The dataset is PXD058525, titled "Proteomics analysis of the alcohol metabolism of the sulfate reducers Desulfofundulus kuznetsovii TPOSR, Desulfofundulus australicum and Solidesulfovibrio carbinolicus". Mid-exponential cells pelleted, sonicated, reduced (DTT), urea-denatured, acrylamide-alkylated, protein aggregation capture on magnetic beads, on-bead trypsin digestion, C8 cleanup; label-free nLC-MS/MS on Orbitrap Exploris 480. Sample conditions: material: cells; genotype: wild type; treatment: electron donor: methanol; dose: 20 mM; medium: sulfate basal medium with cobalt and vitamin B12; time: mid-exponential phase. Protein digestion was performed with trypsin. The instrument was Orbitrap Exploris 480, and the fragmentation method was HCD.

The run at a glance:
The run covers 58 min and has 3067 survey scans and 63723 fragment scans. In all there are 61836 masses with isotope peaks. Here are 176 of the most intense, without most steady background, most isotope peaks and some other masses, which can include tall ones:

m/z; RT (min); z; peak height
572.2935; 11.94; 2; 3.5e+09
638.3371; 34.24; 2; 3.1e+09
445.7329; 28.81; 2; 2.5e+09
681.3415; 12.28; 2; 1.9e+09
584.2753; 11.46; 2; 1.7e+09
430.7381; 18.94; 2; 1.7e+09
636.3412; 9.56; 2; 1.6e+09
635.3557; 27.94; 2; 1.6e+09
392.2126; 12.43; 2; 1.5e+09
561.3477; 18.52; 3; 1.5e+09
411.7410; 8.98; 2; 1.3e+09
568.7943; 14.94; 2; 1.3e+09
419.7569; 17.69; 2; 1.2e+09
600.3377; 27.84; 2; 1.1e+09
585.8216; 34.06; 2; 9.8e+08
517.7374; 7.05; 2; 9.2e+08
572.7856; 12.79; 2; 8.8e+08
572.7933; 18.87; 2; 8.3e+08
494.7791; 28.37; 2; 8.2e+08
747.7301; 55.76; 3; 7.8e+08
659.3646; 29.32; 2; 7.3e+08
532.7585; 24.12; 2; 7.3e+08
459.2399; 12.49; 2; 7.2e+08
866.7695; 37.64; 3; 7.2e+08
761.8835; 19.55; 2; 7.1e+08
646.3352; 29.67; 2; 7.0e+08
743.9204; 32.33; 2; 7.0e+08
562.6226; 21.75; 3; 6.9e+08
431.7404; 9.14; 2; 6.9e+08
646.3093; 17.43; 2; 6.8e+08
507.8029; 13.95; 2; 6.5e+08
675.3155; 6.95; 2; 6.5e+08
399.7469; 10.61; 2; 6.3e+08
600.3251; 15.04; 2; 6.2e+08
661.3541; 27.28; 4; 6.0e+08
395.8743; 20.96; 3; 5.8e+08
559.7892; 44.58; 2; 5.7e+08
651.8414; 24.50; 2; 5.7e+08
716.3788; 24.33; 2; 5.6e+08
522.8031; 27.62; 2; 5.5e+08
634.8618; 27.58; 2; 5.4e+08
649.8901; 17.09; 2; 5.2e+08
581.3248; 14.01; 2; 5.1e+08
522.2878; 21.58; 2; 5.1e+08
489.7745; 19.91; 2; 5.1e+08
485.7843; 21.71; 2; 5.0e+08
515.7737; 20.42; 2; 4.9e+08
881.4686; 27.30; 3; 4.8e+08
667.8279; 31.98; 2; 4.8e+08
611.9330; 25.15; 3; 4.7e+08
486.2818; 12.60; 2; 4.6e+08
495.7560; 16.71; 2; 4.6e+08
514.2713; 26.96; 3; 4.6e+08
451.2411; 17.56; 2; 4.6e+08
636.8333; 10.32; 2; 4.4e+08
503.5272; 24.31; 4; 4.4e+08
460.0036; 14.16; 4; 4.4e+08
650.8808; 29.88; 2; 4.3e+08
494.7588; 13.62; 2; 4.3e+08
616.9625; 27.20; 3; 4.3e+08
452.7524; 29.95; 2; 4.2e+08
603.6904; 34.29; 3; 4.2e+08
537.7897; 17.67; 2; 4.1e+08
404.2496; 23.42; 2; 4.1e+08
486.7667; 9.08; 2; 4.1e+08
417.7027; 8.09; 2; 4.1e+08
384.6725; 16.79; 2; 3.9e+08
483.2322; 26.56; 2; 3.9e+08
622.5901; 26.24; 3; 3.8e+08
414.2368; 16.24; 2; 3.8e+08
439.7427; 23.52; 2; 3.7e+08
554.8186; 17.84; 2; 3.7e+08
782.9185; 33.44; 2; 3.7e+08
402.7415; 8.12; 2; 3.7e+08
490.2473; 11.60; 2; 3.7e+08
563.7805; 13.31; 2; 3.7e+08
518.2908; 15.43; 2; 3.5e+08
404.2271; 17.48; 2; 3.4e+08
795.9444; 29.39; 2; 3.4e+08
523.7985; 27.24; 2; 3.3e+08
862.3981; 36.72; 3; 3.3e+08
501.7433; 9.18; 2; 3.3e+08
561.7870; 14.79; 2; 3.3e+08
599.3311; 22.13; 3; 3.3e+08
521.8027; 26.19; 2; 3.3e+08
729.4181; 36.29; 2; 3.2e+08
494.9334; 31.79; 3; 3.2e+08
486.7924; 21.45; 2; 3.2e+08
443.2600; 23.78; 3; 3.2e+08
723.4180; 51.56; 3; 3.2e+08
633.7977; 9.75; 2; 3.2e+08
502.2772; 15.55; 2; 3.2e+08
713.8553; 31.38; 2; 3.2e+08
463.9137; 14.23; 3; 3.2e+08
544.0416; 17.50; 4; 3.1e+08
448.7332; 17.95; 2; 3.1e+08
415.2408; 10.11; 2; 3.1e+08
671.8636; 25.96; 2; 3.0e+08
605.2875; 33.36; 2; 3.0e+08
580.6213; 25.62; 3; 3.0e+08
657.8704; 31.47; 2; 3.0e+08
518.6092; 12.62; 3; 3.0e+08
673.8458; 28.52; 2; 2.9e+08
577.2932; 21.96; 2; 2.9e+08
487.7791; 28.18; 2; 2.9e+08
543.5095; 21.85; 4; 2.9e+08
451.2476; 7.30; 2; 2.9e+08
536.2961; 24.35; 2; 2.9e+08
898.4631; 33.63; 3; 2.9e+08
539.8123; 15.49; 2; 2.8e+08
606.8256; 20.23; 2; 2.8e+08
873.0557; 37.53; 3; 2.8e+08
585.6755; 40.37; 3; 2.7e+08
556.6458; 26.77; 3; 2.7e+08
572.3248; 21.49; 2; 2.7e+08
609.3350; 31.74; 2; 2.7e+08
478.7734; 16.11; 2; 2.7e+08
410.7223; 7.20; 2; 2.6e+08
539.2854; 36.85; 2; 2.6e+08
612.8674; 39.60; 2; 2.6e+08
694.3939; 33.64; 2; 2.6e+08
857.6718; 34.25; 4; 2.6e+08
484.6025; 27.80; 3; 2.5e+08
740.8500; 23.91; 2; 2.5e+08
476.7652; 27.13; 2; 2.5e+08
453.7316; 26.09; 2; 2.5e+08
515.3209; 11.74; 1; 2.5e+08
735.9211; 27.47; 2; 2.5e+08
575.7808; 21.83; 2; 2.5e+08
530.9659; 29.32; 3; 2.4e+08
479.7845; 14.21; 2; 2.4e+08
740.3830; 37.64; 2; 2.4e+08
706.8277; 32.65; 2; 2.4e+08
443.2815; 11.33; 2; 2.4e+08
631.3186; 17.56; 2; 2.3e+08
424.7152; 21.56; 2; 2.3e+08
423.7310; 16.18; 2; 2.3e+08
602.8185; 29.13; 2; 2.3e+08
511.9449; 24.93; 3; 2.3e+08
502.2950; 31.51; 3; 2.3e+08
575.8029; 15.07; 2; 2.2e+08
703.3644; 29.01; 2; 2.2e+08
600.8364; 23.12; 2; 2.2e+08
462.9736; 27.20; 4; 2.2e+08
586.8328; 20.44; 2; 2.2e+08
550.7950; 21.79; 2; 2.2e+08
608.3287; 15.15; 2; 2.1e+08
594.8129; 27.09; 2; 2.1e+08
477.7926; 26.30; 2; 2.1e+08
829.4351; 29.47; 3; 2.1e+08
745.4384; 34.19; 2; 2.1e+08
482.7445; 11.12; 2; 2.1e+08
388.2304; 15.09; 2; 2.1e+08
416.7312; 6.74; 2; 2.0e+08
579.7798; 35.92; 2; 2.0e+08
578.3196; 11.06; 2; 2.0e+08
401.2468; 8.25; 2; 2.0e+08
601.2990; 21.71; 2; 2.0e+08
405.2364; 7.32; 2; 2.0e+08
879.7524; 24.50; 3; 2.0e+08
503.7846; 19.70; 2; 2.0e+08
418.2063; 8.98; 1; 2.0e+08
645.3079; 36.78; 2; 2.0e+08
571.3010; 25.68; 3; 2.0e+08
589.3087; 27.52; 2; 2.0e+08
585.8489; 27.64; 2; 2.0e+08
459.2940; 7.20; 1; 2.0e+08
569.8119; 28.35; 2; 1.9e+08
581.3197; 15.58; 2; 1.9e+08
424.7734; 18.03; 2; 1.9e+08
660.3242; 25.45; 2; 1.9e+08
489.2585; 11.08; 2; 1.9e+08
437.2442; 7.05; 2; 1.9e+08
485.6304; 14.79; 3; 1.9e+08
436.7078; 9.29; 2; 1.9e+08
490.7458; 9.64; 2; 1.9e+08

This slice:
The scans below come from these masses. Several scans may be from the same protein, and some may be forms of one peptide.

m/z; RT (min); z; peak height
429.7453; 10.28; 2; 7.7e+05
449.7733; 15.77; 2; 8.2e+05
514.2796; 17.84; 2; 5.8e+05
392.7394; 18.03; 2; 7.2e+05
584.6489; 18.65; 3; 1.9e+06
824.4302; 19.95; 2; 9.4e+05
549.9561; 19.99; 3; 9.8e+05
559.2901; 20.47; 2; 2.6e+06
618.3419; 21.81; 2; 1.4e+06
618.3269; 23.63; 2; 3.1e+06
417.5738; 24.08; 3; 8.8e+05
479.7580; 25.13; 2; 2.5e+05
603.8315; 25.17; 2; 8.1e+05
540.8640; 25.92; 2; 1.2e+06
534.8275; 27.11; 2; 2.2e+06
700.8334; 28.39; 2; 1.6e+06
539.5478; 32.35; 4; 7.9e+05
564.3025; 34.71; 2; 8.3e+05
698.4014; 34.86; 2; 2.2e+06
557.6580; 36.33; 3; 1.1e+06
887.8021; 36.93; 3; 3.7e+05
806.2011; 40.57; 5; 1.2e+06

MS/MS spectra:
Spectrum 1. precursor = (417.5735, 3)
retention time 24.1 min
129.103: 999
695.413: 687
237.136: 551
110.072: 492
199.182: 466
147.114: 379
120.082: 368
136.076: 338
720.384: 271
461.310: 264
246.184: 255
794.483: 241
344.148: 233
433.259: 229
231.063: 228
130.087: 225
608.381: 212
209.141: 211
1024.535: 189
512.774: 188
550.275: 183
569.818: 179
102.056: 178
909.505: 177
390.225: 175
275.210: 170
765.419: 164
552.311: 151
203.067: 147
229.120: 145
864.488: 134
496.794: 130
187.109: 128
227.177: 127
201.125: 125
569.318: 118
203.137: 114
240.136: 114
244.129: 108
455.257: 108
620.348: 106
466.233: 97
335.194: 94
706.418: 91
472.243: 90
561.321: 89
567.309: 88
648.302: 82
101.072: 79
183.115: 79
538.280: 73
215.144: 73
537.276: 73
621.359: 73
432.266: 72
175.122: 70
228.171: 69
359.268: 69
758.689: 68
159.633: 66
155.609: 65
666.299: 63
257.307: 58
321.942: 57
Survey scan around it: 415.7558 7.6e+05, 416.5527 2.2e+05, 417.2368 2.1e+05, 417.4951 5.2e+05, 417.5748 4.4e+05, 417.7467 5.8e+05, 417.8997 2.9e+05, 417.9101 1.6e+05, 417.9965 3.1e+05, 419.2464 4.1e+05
Fragment assignments: F immonium at 120.082, y1-H2O at 129.103, y1-NH3 at 130.087, y1 at 147.114, a2 at 199.182, b2 at 227.177, y2 at 275.210, int(LDD) at 344.148, y8 2+ at 455.257, y4 at 461.310, y9 2+ at 512.774, y10 2+ at 569.318, y5 at 608.381, y6 at 695.413, y7 at 794.483, y8 at 909.505, y9 at 1024.535
Proposed sequence: ILDDVSFSVKK (firm)
Probably co-isolated: HVPVIEKVEGGYLVK, 4+, precursor 417.50. Ions: b2 at 237.136, y2 at 246.184, y3 at 359.268, b4 at 433.259, y7 at 765.419, y8 at 864.488

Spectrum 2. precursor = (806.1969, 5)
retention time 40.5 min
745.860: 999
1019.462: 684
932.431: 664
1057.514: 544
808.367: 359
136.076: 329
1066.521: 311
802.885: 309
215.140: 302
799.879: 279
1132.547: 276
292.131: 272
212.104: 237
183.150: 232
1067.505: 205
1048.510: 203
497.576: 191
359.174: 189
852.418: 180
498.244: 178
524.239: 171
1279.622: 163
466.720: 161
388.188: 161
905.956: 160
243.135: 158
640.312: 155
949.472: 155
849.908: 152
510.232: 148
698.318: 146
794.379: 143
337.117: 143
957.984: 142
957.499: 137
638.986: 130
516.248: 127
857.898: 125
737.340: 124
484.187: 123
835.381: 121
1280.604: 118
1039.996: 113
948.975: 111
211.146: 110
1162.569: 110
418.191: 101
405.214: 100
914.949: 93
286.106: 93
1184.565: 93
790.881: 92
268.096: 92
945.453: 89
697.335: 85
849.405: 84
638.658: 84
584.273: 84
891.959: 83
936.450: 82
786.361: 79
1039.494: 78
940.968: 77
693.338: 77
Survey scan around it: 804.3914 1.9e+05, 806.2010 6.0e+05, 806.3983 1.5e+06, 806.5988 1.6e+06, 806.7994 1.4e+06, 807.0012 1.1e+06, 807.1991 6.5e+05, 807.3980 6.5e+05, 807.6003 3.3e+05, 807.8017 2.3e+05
Fragment assignments: no assignments
Proposed sequence: unidentified

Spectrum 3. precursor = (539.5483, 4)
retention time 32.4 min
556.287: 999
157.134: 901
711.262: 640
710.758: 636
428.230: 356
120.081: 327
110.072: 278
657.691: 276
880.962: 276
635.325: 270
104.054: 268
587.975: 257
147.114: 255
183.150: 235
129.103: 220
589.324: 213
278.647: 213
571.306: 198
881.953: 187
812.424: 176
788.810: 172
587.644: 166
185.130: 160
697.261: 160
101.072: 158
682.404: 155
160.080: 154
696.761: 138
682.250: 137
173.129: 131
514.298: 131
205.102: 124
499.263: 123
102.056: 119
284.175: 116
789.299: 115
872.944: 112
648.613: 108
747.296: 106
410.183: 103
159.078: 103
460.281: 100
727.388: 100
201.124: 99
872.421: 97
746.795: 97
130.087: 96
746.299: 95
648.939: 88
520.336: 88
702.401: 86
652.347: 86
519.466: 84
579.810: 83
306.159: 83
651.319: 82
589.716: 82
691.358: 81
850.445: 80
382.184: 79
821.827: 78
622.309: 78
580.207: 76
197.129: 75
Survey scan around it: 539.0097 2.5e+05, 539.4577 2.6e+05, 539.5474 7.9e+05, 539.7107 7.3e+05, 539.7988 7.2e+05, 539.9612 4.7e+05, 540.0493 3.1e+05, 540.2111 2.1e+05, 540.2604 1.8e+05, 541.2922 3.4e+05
Fragment assignments: Q immonium at 101.072, E immonium at 102.056, H immonium at 110.072, F immonium at 120.081, y1-H2O at 129.103, y1-NH3 at 130.087, y1 at 147.114, a2 at 157.134, b2 at 185.130, y4 at 460.281, y5-H2O at 571.306, y14 3+ at 587.644, y14 3+ isotope at 587.975, y5 at 589.324, y16 3+ at 657.691, y6 at 702.401, b12 2+ at 727.388, y13 2+ at 812.424, y14 2+ at 880.962
Proposed sequence: AIPIHYRPTFEQLEEAIK (good)

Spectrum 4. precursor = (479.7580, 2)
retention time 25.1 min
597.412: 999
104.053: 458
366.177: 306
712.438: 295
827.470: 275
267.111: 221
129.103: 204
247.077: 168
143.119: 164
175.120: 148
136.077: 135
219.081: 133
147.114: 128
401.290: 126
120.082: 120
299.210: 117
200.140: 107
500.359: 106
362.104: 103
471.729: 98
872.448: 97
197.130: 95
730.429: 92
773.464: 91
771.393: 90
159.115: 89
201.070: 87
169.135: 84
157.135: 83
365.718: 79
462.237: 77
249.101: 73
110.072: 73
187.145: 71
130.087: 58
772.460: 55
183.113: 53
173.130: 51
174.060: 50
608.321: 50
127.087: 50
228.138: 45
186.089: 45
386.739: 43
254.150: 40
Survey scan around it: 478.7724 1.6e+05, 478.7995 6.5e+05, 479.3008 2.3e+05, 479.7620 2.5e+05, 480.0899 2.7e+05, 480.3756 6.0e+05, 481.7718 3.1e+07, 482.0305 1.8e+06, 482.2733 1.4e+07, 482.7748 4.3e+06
Fragment assignments: M immonium at 104.053, int(PV-CO) at 169.135, y1 at 175.120, int(PV) at 197.130, a2 at 219.081, b2 at 247.077, y5 2+ at 299.210, b3 at 362.104, y3 at 401.290, y4 at 500.359, y5 at 597.412, y6 at 712.438, y7 at 827.470
Proposed sequence: MDDPVILR (firm)

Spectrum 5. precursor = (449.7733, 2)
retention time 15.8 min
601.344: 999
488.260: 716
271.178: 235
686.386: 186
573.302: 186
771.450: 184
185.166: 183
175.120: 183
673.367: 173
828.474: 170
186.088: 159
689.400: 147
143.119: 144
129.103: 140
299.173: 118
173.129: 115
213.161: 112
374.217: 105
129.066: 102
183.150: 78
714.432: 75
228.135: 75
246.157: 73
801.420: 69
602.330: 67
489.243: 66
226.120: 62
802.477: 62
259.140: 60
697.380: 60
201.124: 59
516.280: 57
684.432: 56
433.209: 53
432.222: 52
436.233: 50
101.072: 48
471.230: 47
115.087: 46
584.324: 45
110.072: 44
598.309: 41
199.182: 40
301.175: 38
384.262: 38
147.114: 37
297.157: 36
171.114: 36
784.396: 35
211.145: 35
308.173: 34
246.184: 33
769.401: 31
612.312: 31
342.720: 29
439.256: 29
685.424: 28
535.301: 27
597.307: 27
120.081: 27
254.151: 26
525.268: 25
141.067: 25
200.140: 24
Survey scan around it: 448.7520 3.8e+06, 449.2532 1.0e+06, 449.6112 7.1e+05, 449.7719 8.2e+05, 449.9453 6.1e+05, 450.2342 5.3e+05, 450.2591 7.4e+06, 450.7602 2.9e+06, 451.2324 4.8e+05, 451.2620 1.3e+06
Fragment assignments: y1-H2O at 129.103, y1 at 147.114, a2 at 185.166, b2 at 213.161, y6 at 516.280, y7 at 573.302, y8 at 686.386
Proposed sequence: VLIGPSGAGK (good)
Probably co-isolated: AGGLLNQAR, 2+, precursor 450.26. Ions: b2 at 129.066, y1 at 175.120, b3 at 186.088, y2 at 246.157, b4 at 299.173, y3 at 374.217, y4 at 488.260, y5 at 601.344, y6 at 714.432, y7 at 771.450, y8 at 828.474

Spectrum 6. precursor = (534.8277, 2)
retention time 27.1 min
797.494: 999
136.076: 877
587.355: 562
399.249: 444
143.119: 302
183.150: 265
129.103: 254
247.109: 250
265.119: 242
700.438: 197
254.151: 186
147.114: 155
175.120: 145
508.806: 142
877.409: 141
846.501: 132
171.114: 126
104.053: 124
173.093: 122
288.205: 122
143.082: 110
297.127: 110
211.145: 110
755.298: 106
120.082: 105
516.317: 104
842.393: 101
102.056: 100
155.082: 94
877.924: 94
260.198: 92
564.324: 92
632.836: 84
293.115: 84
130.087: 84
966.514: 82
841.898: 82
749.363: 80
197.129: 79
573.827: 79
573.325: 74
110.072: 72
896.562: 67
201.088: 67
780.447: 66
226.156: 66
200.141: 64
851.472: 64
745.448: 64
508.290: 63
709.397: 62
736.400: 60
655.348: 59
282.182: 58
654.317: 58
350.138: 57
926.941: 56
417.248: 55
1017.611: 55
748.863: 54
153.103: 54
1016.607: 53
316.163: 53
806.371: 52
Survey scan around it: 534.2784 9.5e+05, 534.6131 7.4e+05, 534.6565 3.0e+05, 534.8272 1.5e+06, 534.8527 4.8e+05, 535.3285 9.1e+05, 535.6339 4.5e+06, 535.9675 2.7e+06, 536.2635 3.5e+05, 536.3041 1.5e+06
Fragment assignments: E immonium at 102.056, b2-H2O at 155.082, b2 at 173.093, y1 at 175.120, b3-H2O at 254.151, int(PIA) at 282.182, y2 at 288.205, y7 2+ at 399.249, y3 at 417.248, y4 at 516.317, y5 at 587.355, y6 at 700.438, y7 at 797.494, y8 at 896.562
Proposed sequence: ATVPIAVEIR (firm)

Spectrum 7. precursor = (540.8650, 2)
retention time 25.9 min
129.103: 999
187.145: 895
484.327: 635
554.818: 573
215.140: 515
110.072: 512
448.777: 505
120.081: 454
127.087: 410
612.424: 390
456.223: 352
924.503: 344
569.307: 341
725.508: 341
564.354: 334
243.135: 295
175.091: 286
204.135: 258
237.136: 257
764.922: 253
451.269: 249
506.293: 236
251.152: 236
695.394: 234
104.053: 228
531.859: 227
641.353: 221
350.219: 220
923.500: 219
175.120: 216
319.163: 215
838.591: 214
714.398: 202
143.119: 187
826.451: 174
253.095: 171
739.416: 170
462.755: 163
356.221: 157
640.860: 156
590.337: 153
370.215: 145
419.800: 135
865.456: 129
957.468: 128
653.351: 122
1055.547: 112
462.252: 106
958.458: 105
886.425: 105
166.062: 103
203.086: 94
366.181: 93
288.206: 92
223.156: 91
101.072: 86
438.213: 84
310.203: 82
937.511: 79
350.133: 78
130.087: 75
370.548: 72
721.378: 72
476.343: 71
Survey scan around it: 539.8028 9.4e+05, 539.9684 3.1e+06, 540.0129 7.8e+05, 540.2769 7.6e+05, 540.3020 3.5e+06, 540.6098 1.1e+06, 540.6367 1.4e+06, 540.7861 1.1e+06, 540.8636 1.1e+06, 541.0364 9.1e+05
Fragment assignments: y1 at 175.120, a2 at 215.140, b2 at 243.135, y2 at 288.206, b3 at 356.221, y7 2+ at 419.800, y8 2+ at 476.343, y4 at 484.327, prec-H2O 2+ at 531.859, y5 at 612.424, y6 at 725.508, y7 at 838.591
Proposed sequence: ELLLKPVLR (firm)
Probably co-isolated: TIVHLMPSGILHDGK, 3+, precursor 539.97. Ions: y2 at 204.135, y3 at 319.163, b4 at 451.269, y4 at 456.223, b5 at 564.354, y5 at 569.307, b6 at 695.394, y7 at 739.416, y8 at 826.451, y9 at 923.500

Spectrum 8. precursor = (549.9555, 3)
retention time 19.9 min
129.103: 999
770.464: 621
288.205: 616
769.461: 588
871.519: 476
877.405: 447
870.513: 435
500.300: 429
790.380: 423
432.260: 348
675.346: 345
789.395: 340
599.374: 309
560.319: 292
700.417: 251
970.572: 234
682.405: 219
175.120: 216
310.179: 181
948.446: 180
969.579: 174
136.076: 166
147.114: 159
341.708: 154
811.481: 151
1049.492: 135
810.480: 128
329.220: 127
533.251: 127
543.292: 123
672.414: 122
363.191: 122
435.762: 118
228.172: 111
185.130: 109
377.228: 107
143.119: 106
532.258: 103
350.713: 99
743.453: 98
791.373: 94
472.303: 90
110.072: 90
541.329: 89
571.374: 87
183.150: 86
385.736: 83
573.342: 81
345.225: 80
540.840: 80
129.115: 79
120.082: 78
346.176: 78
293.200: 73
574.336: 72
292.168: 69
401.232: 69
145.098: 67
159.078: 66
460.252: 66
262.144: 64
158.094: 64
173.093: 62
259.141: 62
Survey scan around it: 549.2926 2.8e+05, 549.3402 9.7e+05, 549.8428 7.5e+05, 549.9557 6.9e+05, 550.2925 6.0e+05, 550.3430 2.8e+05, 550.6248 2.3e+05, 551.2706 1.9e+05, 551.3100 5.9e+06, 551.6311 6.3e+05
Fragment assignments: F immonium at 120.082, a1 at 129.115, int(TA-CO) at 145.098, y1-NH3 at 158.094, int(AS) at 159.078, int(TA) at 173.093, y1 at 175.120, y2 at 288.205, b6-H2O 2+ at 341.708, y3 at 345.225, b6 2+ at 350.713, b7-H2O 2+ at 377.228, b3 at 401.232, y4 at 432.260, a4 at 472.303, b4 at 500.300, y5-NH3 at 543.292, y5 at 560.319, a5 at 571.374, b5 at 599.374, y6 at 675.346, b6-H2O at 682.405, b6 at 700.417, y7 at 790.380, y8 at 877.405, y9 at 948.446, y10 at 1049.492
Proposed sequence: RPFVVTASDDQSGIR (firm)
Probably co-isolated: KVTPVLGDIR, 2+, precursor 549.34. Ions: b2 at 228.172, b3 at 329.220, y4 at 460.252, y5 at 573.342, y7 at 769.461, b8 at 810.480, y8 at 870.513, y9 at 969.579

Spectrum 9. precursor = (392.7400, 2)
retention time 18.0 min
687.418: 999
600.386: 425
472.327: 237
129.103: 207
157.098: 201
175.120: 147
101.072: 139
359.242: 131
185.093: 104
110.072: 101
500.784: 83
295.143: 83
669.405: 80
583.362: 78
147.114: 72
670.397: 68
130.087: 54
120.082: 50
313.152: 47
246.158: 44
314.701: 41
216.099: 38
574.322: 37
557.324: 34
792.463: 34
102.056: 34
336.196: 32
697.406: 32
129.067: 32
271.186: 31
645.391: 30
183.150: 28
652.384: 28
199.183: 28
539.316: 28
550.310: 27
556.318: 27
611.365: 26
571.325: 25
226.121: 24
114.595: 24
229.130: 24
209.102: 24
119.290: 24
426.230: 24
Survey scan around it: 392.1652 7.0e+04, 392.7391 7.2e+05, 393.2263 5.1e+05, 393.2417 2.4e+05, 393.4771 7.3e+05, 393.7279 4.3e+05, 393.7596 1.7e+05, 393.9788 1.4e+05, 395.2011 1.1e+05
Fragment assignments: Q immonium at 101.072, a2 at 157.098, y1 at 175.120, b2 at 185.093, int(SQ) at 216.099, y2-NH3 at 229.130, y2 at 246.158, b3-H2O at 295.143, b3 at 313.152, y3 at 359.242, y4 at 472.327, y5-NH3 at 583.362, y5 at 600.386, y6-H2O at 669.405, y6-NH3 at 670.397, y6 at 687.418
Proposed sequence: PSQLLAR (firm)

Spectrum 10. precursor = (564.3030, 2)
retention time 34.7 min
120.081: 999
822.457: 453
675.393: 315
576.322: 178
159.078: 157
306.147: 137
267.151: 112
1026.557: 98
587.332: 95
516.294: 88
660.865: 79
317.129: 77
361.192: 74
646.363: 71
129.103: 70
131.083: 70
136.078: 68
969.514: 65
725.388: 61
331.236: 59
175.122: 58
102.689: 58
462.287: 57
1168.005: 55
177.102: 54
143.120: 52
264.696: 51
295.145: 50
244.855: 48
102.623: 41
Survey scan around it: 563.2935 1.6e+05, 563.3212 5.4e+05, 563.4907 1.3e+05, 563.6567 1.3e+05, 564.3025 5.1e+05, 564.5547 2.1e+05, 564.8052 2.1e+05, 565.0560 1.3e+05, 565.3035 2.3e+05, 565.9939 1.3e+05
Fragment assignments: F immonium at 120.081, y1-H2O at 129.103, a2 at 131.083, b2 at 159.078, int(FF-CO) at 267.151, int(FF) at 295.145, b3 at 306.147, int(NMA) at 317.129, y3 at 331.236, int(FVN) at 361.192, y5 at 576.322, y6 at 675.393, y7 at 822.457, y8 at 969.514, y9 at 1026.557
Proposed sequence: TGFFVNMAIK (firm)

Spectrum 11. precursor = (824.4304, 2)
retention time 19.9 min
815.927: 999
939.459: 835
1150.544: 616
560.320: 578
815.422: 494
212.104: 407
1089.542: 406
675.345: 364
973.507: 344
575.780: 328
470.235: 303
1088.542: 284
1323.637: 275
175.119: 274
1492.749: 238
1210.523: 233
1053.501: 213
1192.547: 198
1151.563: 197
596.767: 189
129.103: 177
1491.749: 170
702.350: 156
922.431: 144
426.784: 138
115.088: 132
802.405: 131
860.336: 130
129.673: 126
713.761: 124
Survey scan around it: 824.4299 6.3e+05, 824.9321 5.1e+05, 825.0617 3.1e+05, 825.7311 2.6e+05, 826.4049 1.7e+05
Same neutral mass as scan 8, in a different charge state and at about the same time. Shared peaks include scan 8's y1, y5 and y6.
Fragment assignments: y1 at 175.119, y5 at 560.320, y6 at 675.345, prec-H2O 2+ at 815.422, b9 at 973.507, b10 at 1088.542, y14 at 1491.749, y14 isotope at 1492.749
Proposed sequence: RPFVVTASDDQSGIR (good)

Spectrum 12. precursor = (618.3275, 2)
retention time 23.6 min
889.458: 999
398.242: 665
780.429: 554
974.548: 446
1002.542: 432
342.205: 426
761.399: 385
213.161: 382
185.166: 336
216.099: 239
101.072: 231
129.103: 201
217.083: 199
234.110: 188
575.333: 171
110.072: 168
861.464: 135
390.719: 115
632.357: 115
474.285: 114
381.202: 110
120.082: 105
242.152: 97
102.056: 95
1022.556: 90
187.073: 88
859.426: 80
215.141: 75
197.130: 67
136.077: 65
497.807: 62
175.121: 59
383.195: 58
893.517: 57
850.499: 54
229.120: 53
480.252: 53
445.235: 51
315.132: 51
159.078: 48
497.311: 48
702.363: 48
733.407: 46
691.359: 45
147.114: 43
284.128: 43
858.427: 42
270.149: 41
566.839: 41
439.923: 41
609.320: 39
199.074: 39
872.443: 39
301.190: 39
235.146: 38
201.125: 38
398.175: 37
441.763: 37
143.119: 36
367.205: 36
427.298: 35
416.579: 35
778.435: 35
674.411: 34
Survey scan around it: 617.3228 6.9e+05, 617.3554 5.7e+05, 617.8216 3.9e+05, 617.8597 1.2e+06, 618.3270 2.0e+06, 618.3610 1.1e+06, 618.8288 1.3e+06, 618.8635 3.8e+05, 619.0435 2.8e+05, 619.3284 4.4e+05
Fragment assignments: Q immonium at 101.072, E immonium at 102.056, F immonium at 120.082, y2-H2O at 216.099, y2-NH3 at 217.083, y2 at 234.110, int(GEQ) at 315.132, b7 2+ at 381.202, b8 2+ at 445.235, b4 at 474.285, b5 at 575.333, prec-H2O 2+ at 609.320, b6 at 632.357, a7 at 733.407, b7 at 761.399, y8-NH3 at 858.427, a8 at 861.464, b8 at 889.458, a9 at 974.548, b9 at 1002.542
Proposed sequence: RFGLTGEQIQS (firm)

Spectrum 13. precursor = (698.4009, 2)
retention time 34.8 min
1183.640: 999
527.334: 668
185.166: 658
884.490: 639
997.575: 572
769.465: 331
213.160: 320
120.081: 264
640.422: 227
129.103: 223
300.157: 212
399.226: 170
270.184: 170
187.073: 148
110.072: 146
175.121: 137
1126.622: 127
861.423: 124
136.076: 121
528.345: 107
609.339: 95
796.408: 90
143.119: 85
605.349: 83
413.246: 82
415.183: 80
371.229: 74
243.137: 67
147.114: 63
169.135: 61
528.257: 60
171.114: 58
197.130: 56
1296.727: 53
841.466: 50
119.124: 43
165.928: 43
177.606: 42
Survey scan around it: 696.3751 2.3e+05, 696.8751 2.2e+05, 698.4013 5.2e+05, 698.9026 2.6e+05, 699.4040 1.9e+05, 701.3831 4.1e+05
Fragment assignments: int(LG-CO) at 143.119, int(LG) at 171.114, y1 at 175.121, a2 at 185.166, int(GE) at 187.073, b2 at 213.160, int(EL) at 243.137, b3 at 270.184, int(LGE) at 300.157, a4 at 371.229, b4 at 399.226, int(GELD) at 415.183, y5 at 527.334, y6 at 640.422, y7 at 769.465, y8 at 884.490, y9 at 997.575, y10 at 1126.622, y11 at 1183.640, y12 at 1296.727
Proposed sequence: VLGELDELPLAAR (firm)

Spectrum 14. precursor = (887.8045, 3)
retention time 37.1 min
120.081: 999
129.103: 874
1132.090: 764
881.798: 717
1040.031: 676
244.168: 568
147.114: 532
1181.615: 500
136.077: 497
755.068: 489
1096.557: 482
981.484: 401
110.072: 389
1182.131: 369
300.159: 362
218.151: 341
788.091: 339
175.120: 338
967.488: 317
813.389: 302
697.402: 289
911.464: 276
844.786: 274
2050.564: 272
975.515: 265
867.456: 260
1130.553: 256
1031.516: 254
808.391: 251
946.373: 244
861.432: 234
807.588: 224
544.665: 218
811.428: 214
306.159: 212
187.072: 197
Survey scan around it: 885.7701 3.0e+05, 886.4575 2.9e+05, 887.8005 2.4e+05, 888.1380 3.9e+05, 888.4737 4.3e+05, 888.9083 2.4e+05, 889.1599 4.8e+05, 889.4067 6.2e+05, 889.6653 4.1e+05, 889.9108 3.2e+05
Fragment assignments: F immonium at 120.081, y1-H2O at 129.103, y1 at 147.114, b2 at 187.072, y2 at 218.151, b3 at 300.159, y21 3+ at 788.091, y23 3+ at 844.786, prec-H2O 3+ at 881.798, y16 2+ at 911.464, y17 2+ at 975.515, y18-NH3 2+ at 1031.516, y18 2+ at 1040.031, y19 2+ at 1096.557, y20 2+ at 1132.090, y21 2+ at 1181.615
Proposed sequence: EGLVAIEKDVERPAESPIFSEFAK (good)

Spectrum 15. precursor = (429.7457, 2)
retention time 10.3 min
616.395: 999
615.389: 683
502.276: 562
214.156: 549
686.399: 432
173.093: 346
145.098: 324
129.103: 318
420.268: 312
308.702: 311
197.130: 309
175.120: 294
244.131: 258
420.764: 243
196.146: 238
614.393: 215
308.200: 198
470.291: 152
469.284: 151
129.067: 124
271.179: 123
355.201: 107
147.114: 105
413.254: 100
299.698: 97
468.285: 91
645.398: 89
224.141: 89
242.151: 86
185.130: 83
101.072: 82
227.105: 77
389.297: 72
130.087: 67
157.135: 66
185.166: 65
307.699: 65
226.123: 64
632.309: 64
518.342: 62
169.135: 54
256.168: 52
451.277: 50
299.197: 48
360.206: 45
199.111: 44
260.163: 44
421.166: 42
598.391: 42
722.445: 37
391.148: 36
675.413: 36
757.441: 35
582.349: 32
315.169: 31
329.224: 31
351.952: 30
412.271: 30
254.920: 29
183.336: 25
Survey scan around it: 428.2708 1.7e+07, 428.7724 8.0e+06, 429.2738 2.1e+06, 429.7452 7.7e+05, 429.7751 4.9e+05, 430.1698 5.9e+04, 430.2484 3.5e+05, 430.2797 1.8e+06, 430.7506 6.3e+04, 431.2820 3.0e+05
Fragment assignments: a2 at 145.098, b2 at 173.093, y1 at 175.120, b3-H2O at 226.123, b3 at 244.131, int(AAL) at 256.168, y3 at 360.206, y5 at 502.276, y7 at 686.399, y8 at 757.441
Proposed sequence: TAALAAANR (firm)

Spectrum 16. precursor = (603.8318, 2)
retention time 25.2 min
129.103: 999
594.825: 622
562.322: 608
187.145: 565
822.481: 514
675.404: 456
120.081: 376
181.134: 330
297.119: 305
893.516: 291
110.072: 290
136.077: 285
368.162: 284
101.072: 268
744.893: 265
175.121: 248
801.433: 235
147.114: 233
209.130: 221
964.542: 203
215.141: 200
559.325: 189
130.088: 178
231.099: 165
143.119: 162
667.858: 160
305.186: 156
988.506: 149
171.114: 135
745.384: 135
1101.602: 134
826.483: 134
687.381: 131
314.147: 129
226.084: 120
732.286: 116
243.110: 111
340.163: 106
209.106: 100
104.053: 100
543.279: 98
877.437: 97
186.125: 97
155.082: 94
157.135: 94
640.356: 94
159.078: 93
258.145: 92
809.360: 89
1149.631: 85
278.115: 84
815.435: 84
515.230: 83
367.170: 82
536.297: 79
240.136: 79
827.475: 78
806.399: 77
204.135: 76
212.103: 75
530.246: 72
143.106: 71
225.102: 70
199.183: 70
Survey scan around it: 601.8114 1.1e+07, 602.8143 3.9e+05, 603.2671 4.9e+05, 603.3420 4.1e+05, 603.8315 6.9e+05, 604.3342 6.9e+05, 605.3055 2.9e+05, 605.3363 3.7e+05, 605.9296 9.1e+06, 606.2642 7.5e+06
Fragment assignments: a1 at 101.072, F immonium at 120.081, y1-H2O at 129.103, y1-NH3 at 130.088, int(IG-CO) at 143.119, y1 at 147.114, int(SA) at 159.078, int(IG) at 171.114, b2-H2O at 225.102, b2-NH3 at 226.084, int(IGS-H2O) at 240.136, b2 at 243.110, int(IGS) at 258.145, b3-NH3 at 297.119, y3 at 305.186, b3 at 314.147, b4-H2O at 367.170, b4-NH3 at 368.162, b5-NH3 at 515.230, y6 at 562.322, prec-H2O 2+ at 594.825, y7 at 675.404, y8 at 822.481, y9 at 893.516, y10 at 964.542
Proposed sequence: QNAAFIGSLSAK (firm)

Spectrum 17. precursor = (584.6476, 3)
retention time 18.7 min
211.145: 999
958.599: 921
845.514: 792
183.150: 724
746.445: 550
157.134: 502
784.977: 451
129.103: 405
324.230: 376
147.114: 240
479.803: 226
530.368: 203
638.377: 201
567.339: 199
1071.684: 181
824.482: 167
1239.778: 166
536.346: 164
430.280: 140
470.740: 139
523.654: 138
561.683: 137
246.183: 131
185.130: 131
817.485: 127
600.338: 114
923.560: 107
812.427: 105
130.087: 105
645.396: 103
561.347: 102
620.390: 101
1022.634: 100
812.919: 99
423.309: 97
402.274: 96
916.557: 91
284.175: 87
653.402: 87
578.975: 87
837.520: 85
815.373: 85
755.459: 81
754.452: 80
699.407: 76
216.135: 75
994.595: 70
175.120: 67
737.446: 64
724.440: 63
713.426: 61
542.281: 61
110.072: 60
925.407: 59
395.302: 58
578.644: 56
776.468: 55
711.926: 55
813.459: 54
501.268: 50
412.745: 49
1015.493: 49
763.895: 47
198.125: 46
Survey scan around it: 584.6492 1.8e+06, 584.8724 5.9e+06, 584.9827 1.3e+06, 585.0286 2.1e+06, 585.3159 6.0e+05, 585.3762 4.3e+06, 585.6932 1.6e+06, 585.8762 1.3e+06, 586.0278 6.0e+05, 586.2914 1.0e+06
Fragment assignments: H immonium at 110.072, y1 at 175.120, y5 2+ at 284.175, y8 2+ at 412.745, y4 at 430.280, y5 at 567.339, prec-H2O 3+ at 578.644, prec-NH3 3+ at 578.975, y6 at 638.377, y7 at 737.446, y16 2+ at 763.895, y17 2+ at 812.427, b9 at 815.373, y8 at 824.482, y10 at 994.595, b11 at 1015.493
Proposed sequence: KPGEGTGMGLSVAHGVVR (good)

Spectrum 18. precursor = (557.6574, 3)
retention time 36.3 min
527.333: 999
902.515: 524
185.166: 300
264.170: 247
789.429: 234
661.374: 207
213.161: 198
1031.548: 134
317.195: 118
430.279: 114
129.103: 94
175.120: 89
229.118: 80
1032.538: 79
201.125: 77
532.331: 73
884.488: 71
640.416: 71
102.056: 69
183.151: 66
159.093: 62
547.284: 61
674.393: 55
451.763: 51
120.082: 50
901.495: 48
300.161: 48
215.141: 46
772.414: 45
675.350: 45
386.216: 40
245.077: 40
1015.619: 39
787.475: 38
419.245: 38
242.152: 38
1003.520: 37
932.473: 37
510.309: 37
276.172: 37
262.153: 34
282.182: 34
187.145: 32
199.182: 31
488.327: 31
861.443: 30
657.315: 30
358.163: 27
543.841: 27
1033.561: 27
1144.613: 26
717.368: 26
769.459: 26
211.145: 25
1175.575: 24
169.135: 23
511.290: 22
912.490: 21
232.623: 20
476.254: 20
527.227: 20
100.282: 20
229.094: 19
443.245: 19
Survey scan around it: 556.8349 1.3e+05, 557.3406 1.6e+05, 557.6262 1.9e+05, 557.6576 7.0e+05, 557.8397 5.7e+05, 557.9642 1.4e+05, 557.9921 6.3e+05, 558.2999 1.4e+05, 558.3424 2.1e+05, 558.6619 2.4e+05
Compared with scan 13, this peptide measures about 275.16 Da heavier. The peaks in common include that scan's y1, y5, y6, y7 and y8. Moved by the same mass: scan 13's b2 to 488.327 (b4 here), b4 to 674.393 (b6 here).
Fragment assignments: E immonium at 102.056, F immonium at 120.082, y1 at 175.120, int(LP-CO) at 183.151, int(VL-CO) at 185.166, int(LD-CO) at 201.125, int(LP) at 211.145, int(VL) at 213.161, int(LD) at 229.118, int(DE) at 245.077, y5 2+ at 264.170, b2 at 276.172, int(PLA) at 282.182, y3 at 317.195, int(ELD) at 358.163, y4 at 430.279, b8-NH3 2+ at 443.245, b4 at 488.327, y5-NH3 at 510.309, y5 at 527.333, y6 at 640.416, b6 at 674.393, y7 at 769.459, b7 at 787.475, y8 at 884.488, b9 at 1031.548
Proposed sequence: FKVLGELDELPLAAR (firm)

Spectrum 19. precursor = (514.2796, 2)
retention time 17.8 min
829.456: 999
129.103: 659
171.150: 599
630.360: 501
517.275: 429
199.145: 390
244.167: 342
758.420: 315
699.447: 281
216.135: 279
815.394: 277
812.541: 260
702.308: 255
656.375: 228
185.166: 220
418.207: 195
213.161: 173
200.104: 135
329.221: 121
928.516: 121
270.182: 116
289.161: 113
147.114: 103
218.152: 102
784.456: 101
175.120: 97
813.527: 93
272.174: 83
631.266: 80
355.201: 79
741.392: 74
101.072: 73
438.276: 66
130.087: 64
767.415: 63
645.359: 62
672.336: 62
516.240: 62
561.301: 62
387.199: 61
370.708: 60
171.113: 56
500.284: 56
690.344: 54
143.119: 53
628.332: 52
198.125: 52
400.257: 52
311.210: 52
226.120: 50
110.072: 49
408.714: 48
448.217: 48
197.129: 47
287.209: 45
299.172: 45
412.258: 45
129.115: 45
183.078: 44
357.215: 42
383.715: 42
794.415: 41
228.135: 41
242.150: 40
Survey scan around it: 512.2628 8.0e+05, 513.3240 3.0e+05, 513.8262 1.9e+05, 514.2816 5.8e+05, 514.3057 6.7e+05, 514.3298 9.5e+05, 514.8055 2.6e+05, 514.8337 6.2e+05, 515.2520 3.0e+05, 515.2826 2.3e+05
Fragment assignments: R immonium at 129.115, y1 at 175.120, a2 at 185.166, b2 at 213.161, y2 at 272.174, y4 at 516.240, y5 at 631.266, y6 at 702.308, y7 at 815.394
Proposed sequence: VLIADDEPR (good)
Probably co-isolated: VVAQLVEGGR, 2+, precursor 514.31. Ions: b2 at 199.145, b3 at 270.182, y3 at 289.161, y4 at 418.207, y5 at 517.275, y6 at 630.360, y7 at 758.420, y8 at 829.456

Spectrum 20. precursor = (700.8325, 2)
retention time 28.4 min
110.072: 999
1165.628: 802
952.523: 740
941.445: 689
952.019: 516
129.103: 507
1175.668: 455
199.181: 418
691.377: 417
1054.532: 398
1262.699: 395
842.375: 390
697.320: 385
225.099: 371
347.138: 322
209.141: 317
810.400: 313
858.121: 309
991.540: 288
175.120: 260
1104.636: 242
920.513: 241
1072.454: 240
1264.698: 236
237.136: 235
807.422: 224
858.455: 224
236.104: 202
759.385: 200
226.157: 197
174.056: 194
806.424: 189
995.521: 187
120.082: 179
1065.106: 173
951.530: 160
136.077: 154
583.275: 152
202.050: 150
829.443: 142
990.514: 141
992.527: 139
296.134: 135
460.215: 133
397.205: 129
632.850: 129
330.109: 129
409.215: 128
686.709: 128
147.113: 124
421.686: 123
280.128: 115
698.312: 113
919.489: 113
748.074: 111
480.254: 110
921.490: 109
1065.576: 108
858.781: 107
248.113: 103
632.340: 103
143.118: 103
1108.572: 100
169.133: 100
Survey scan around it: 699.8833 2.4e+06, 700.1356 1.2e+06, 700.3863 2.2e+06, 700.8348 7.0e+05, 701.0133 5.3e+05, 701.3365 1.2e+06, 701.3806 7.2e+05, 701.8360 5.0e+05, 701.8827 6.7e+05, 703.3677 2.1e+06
Fragment assignments: no assignments
Proposed sequence: unassigned

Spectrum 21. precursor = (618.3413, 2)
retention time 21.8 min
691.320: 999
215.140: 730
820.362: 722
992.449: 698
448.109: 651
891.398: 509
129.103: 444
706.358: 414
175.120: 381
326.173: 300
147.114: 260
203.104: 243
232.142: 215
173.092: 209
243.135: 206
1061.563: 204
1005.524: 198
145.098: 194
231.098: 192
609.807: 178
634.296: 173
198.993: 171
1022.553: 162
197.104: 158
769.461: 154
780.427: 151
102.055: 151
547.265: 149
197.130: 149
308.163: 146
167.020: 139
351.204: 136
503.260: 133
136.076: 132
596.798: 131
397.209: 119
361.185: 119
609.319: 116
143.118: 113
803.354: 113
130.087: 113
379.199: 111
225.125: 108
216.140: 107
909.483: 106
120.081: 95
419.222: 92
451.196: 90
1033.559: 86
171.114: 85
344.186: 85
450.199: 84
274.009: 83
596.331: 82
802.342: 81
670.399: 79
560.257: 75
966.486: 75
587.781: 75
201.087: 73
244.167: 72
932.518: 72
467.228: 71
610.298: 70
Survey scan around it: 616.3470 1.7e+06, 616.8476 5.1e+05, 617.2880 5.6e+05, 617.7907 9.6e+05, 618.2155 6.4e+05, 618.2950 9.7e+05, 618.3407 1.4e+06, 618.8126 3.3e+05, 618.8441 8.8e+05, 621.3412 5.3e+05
Fragment assignments: E immonium at 102.055, Y immonium at 136.076, y1 at 175.120, b2-NH3 at 197.104, y3-NH3 at 450.199, y3 at 467.228, y8-NH3 2+ at 503.260, b6 at 670.399, b7 at 769.461, y6 at 780.427, y7 at 909.483, b8 at 932.518, y8-NH3 at 1005.524, y8 at 1022.553, b9 at 1061.563
Proposed sequence: GRLETLVYER (firm)
Probably co-isolated: ELTAEGSWEGR, 2+, precursor 617.79. Ions: y2 at 232.142, b2 at 243.135, b3 at 344.186, y3 at 361.185, y4 at 547.265, y5 at 634.296, y6 at 691.320, y7 at 820.362, y8 at 891.398, y9 at 992.449

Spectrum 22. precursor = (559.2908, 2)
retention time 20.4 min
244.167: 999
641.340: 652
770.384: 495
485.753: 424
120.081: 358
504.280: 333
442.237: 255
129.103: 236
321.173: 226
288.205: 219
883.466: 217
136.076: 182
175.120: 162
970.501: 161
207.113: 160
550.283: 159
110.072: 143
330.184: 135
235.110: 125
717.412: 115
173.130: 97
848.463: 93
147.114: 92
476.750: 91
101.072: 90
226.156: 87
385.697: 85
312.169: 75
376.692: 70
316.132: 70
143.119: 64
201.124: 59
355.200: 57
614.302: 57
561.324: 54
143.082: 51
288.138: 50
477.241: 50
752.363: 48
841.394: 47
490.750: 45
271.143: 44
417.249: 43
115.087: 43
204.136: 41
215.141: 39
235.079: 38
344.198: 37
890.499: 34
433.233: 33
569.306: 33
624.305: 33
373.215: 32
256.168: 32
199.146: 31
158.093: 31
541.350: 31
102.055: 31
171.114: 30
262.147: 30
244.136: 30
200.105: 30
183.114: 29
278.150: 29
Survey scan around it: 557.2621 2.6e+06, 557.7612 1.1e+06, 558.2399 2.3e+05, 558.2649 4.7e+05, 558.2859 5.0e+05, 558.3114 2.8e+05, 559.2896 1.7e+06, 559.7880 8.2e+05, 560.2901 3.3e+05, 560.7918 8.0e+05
Fragment assignments: E immonium at 102.055, H immonium at 110.072, F immonium at 120.081, y1-NH3 at 158.093, int(SL-CO) at 173.130, y1 at 175.120, int(SL-H2O) at 183.114, int(SL) at 201.124, a2 at 207.113, b2 at 235.110, y2 at 288.205, y5-H2O 2+ at 312.169, y5 2+ at 321.173, b3-H2O at 330.184, y6-H2O 2+ at 376.692, y6 2+ at 385.697, y3 at 417.249, y7-H2O 2+ at 433.233, y7 2+ at 442.237, y8-H2O 2+ at 476.750, b4 at 477.241, y8 2+ at 485.753, y4 at 504.280, prec-H2O 2+ at 550.283, b5 at 614.302, y5-NH3 at 624.305, y5 at 641.340, y6-H2O at 752.363, y6 at 770.384, y7 at 883.466, y8 at 970.501
Proposed sequence: FSLEHSELR (firm)

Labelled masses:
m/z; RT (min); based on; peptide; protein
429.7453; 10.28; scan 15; TAALAAANR; histidine kinase (A0A4P6HL58)
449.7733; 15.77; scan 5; VLIGPSGAGK; ABC transporter (A0A4P6HZS1)
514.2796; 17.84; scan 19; VLIADDEPR; histidine kinase (A0A4P6HL58)
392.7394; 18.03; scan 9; PSQLLAR; ABC transporter (A0A4P6HZS1)
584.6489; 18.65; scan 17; KPGEGTGMGLSVAHGVVR; histidine kinase (A0A4P6HL58)
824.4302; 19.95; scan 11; RPFVVTASDDQSGIR; M23 family peptidase (A0A4P6HLM7)
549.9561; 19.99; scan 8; RPFVVTASDDQSGIR; M23 family peptidase (A0A4P6HLM7)
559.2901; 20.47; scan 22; FSLEHSELR; M23 family peptidase (A0A4P6HLM7)
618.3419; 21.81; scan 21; GRLETLVYER; histidine kinase (A0A4P6HL58)
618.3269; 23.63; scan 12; RFGLTGEQIQS; uppS
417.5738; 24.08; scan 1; ILDDVSFSVKK; ABC transporter (A0A4P6HZS1)
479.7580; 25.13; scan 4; MDDPVILR; ABC transporter (A0A4P6HZS1)
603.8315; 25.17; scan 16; QNAAFIGSLSAK; M23 family peptidase (A0A4P6HLM7)
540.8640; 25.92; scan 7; ELLLKPVLR; histidine kinase (A0A4P6HL58)
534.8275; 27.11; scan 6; ATVPIAVEIR; histidine kinase (A0A4P6HL58)
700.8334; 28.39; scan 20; unassigned; -
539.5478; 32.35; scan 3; AIPIHYRPTFEQLEEAIK; motA
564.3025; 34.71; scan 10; TGFFVNMAIK; M23 family peptidase (A0A4P6HLM7)
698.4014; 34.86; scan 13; VLGELDELPLAAR; uppS
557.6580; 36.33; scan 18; FKVLGELDELPLAAR; uppS
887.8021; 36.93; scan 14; EGLVAIEKDVERPAESPIFSEFAK; motA
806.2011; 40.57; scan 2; unassigned; -

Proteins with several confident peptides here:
- Scans 1, 4, 5 and 9: 4 peptides of ABC transporter (C3Y92_06645, A0A4P6HZS1, Solidesulfovibrio carbinolicus). These scans cover residues 1-8, 21-31, 36-45 and 226-232 of its 262 residues.
- Scans 3 and 14: 2 peptides of Flagellar motor stator protein MotA (motA, A0A4P6HHI2, Solidesulfovibrio carbinolicus). These scans cover residues 94-117 and 266-283 of its 288 residues.
- Scans 6, 7, 15, 17, 19 and 21: 6 peptides of histidine kinase (C3Y92_05040, A0A4P6HL58, Solidesulfovibrio carbinolicus). These scans cover residues 13-21, 168-186, 419-428, 519-536 and 681-689 of its 705 residues.
- Scans 8, 10, 11, 16 and 22: 4 peptides of M23 family peptidase (C3Y92_12960, A0A4P6HLM7, Solidesulfovibrio carbinolicus). These scans cover residues 62-76, 107-115, 231-240 and 286-297 of its 458 residues.
- Scans 12, 13 and 18: 3 peptides of Isoprenyl transferase (uppS, A0A4P6HHX7, Solidesulfovibrio carbinolicus). These scans cover residues 91-105 and 222-232 of its 232 residues.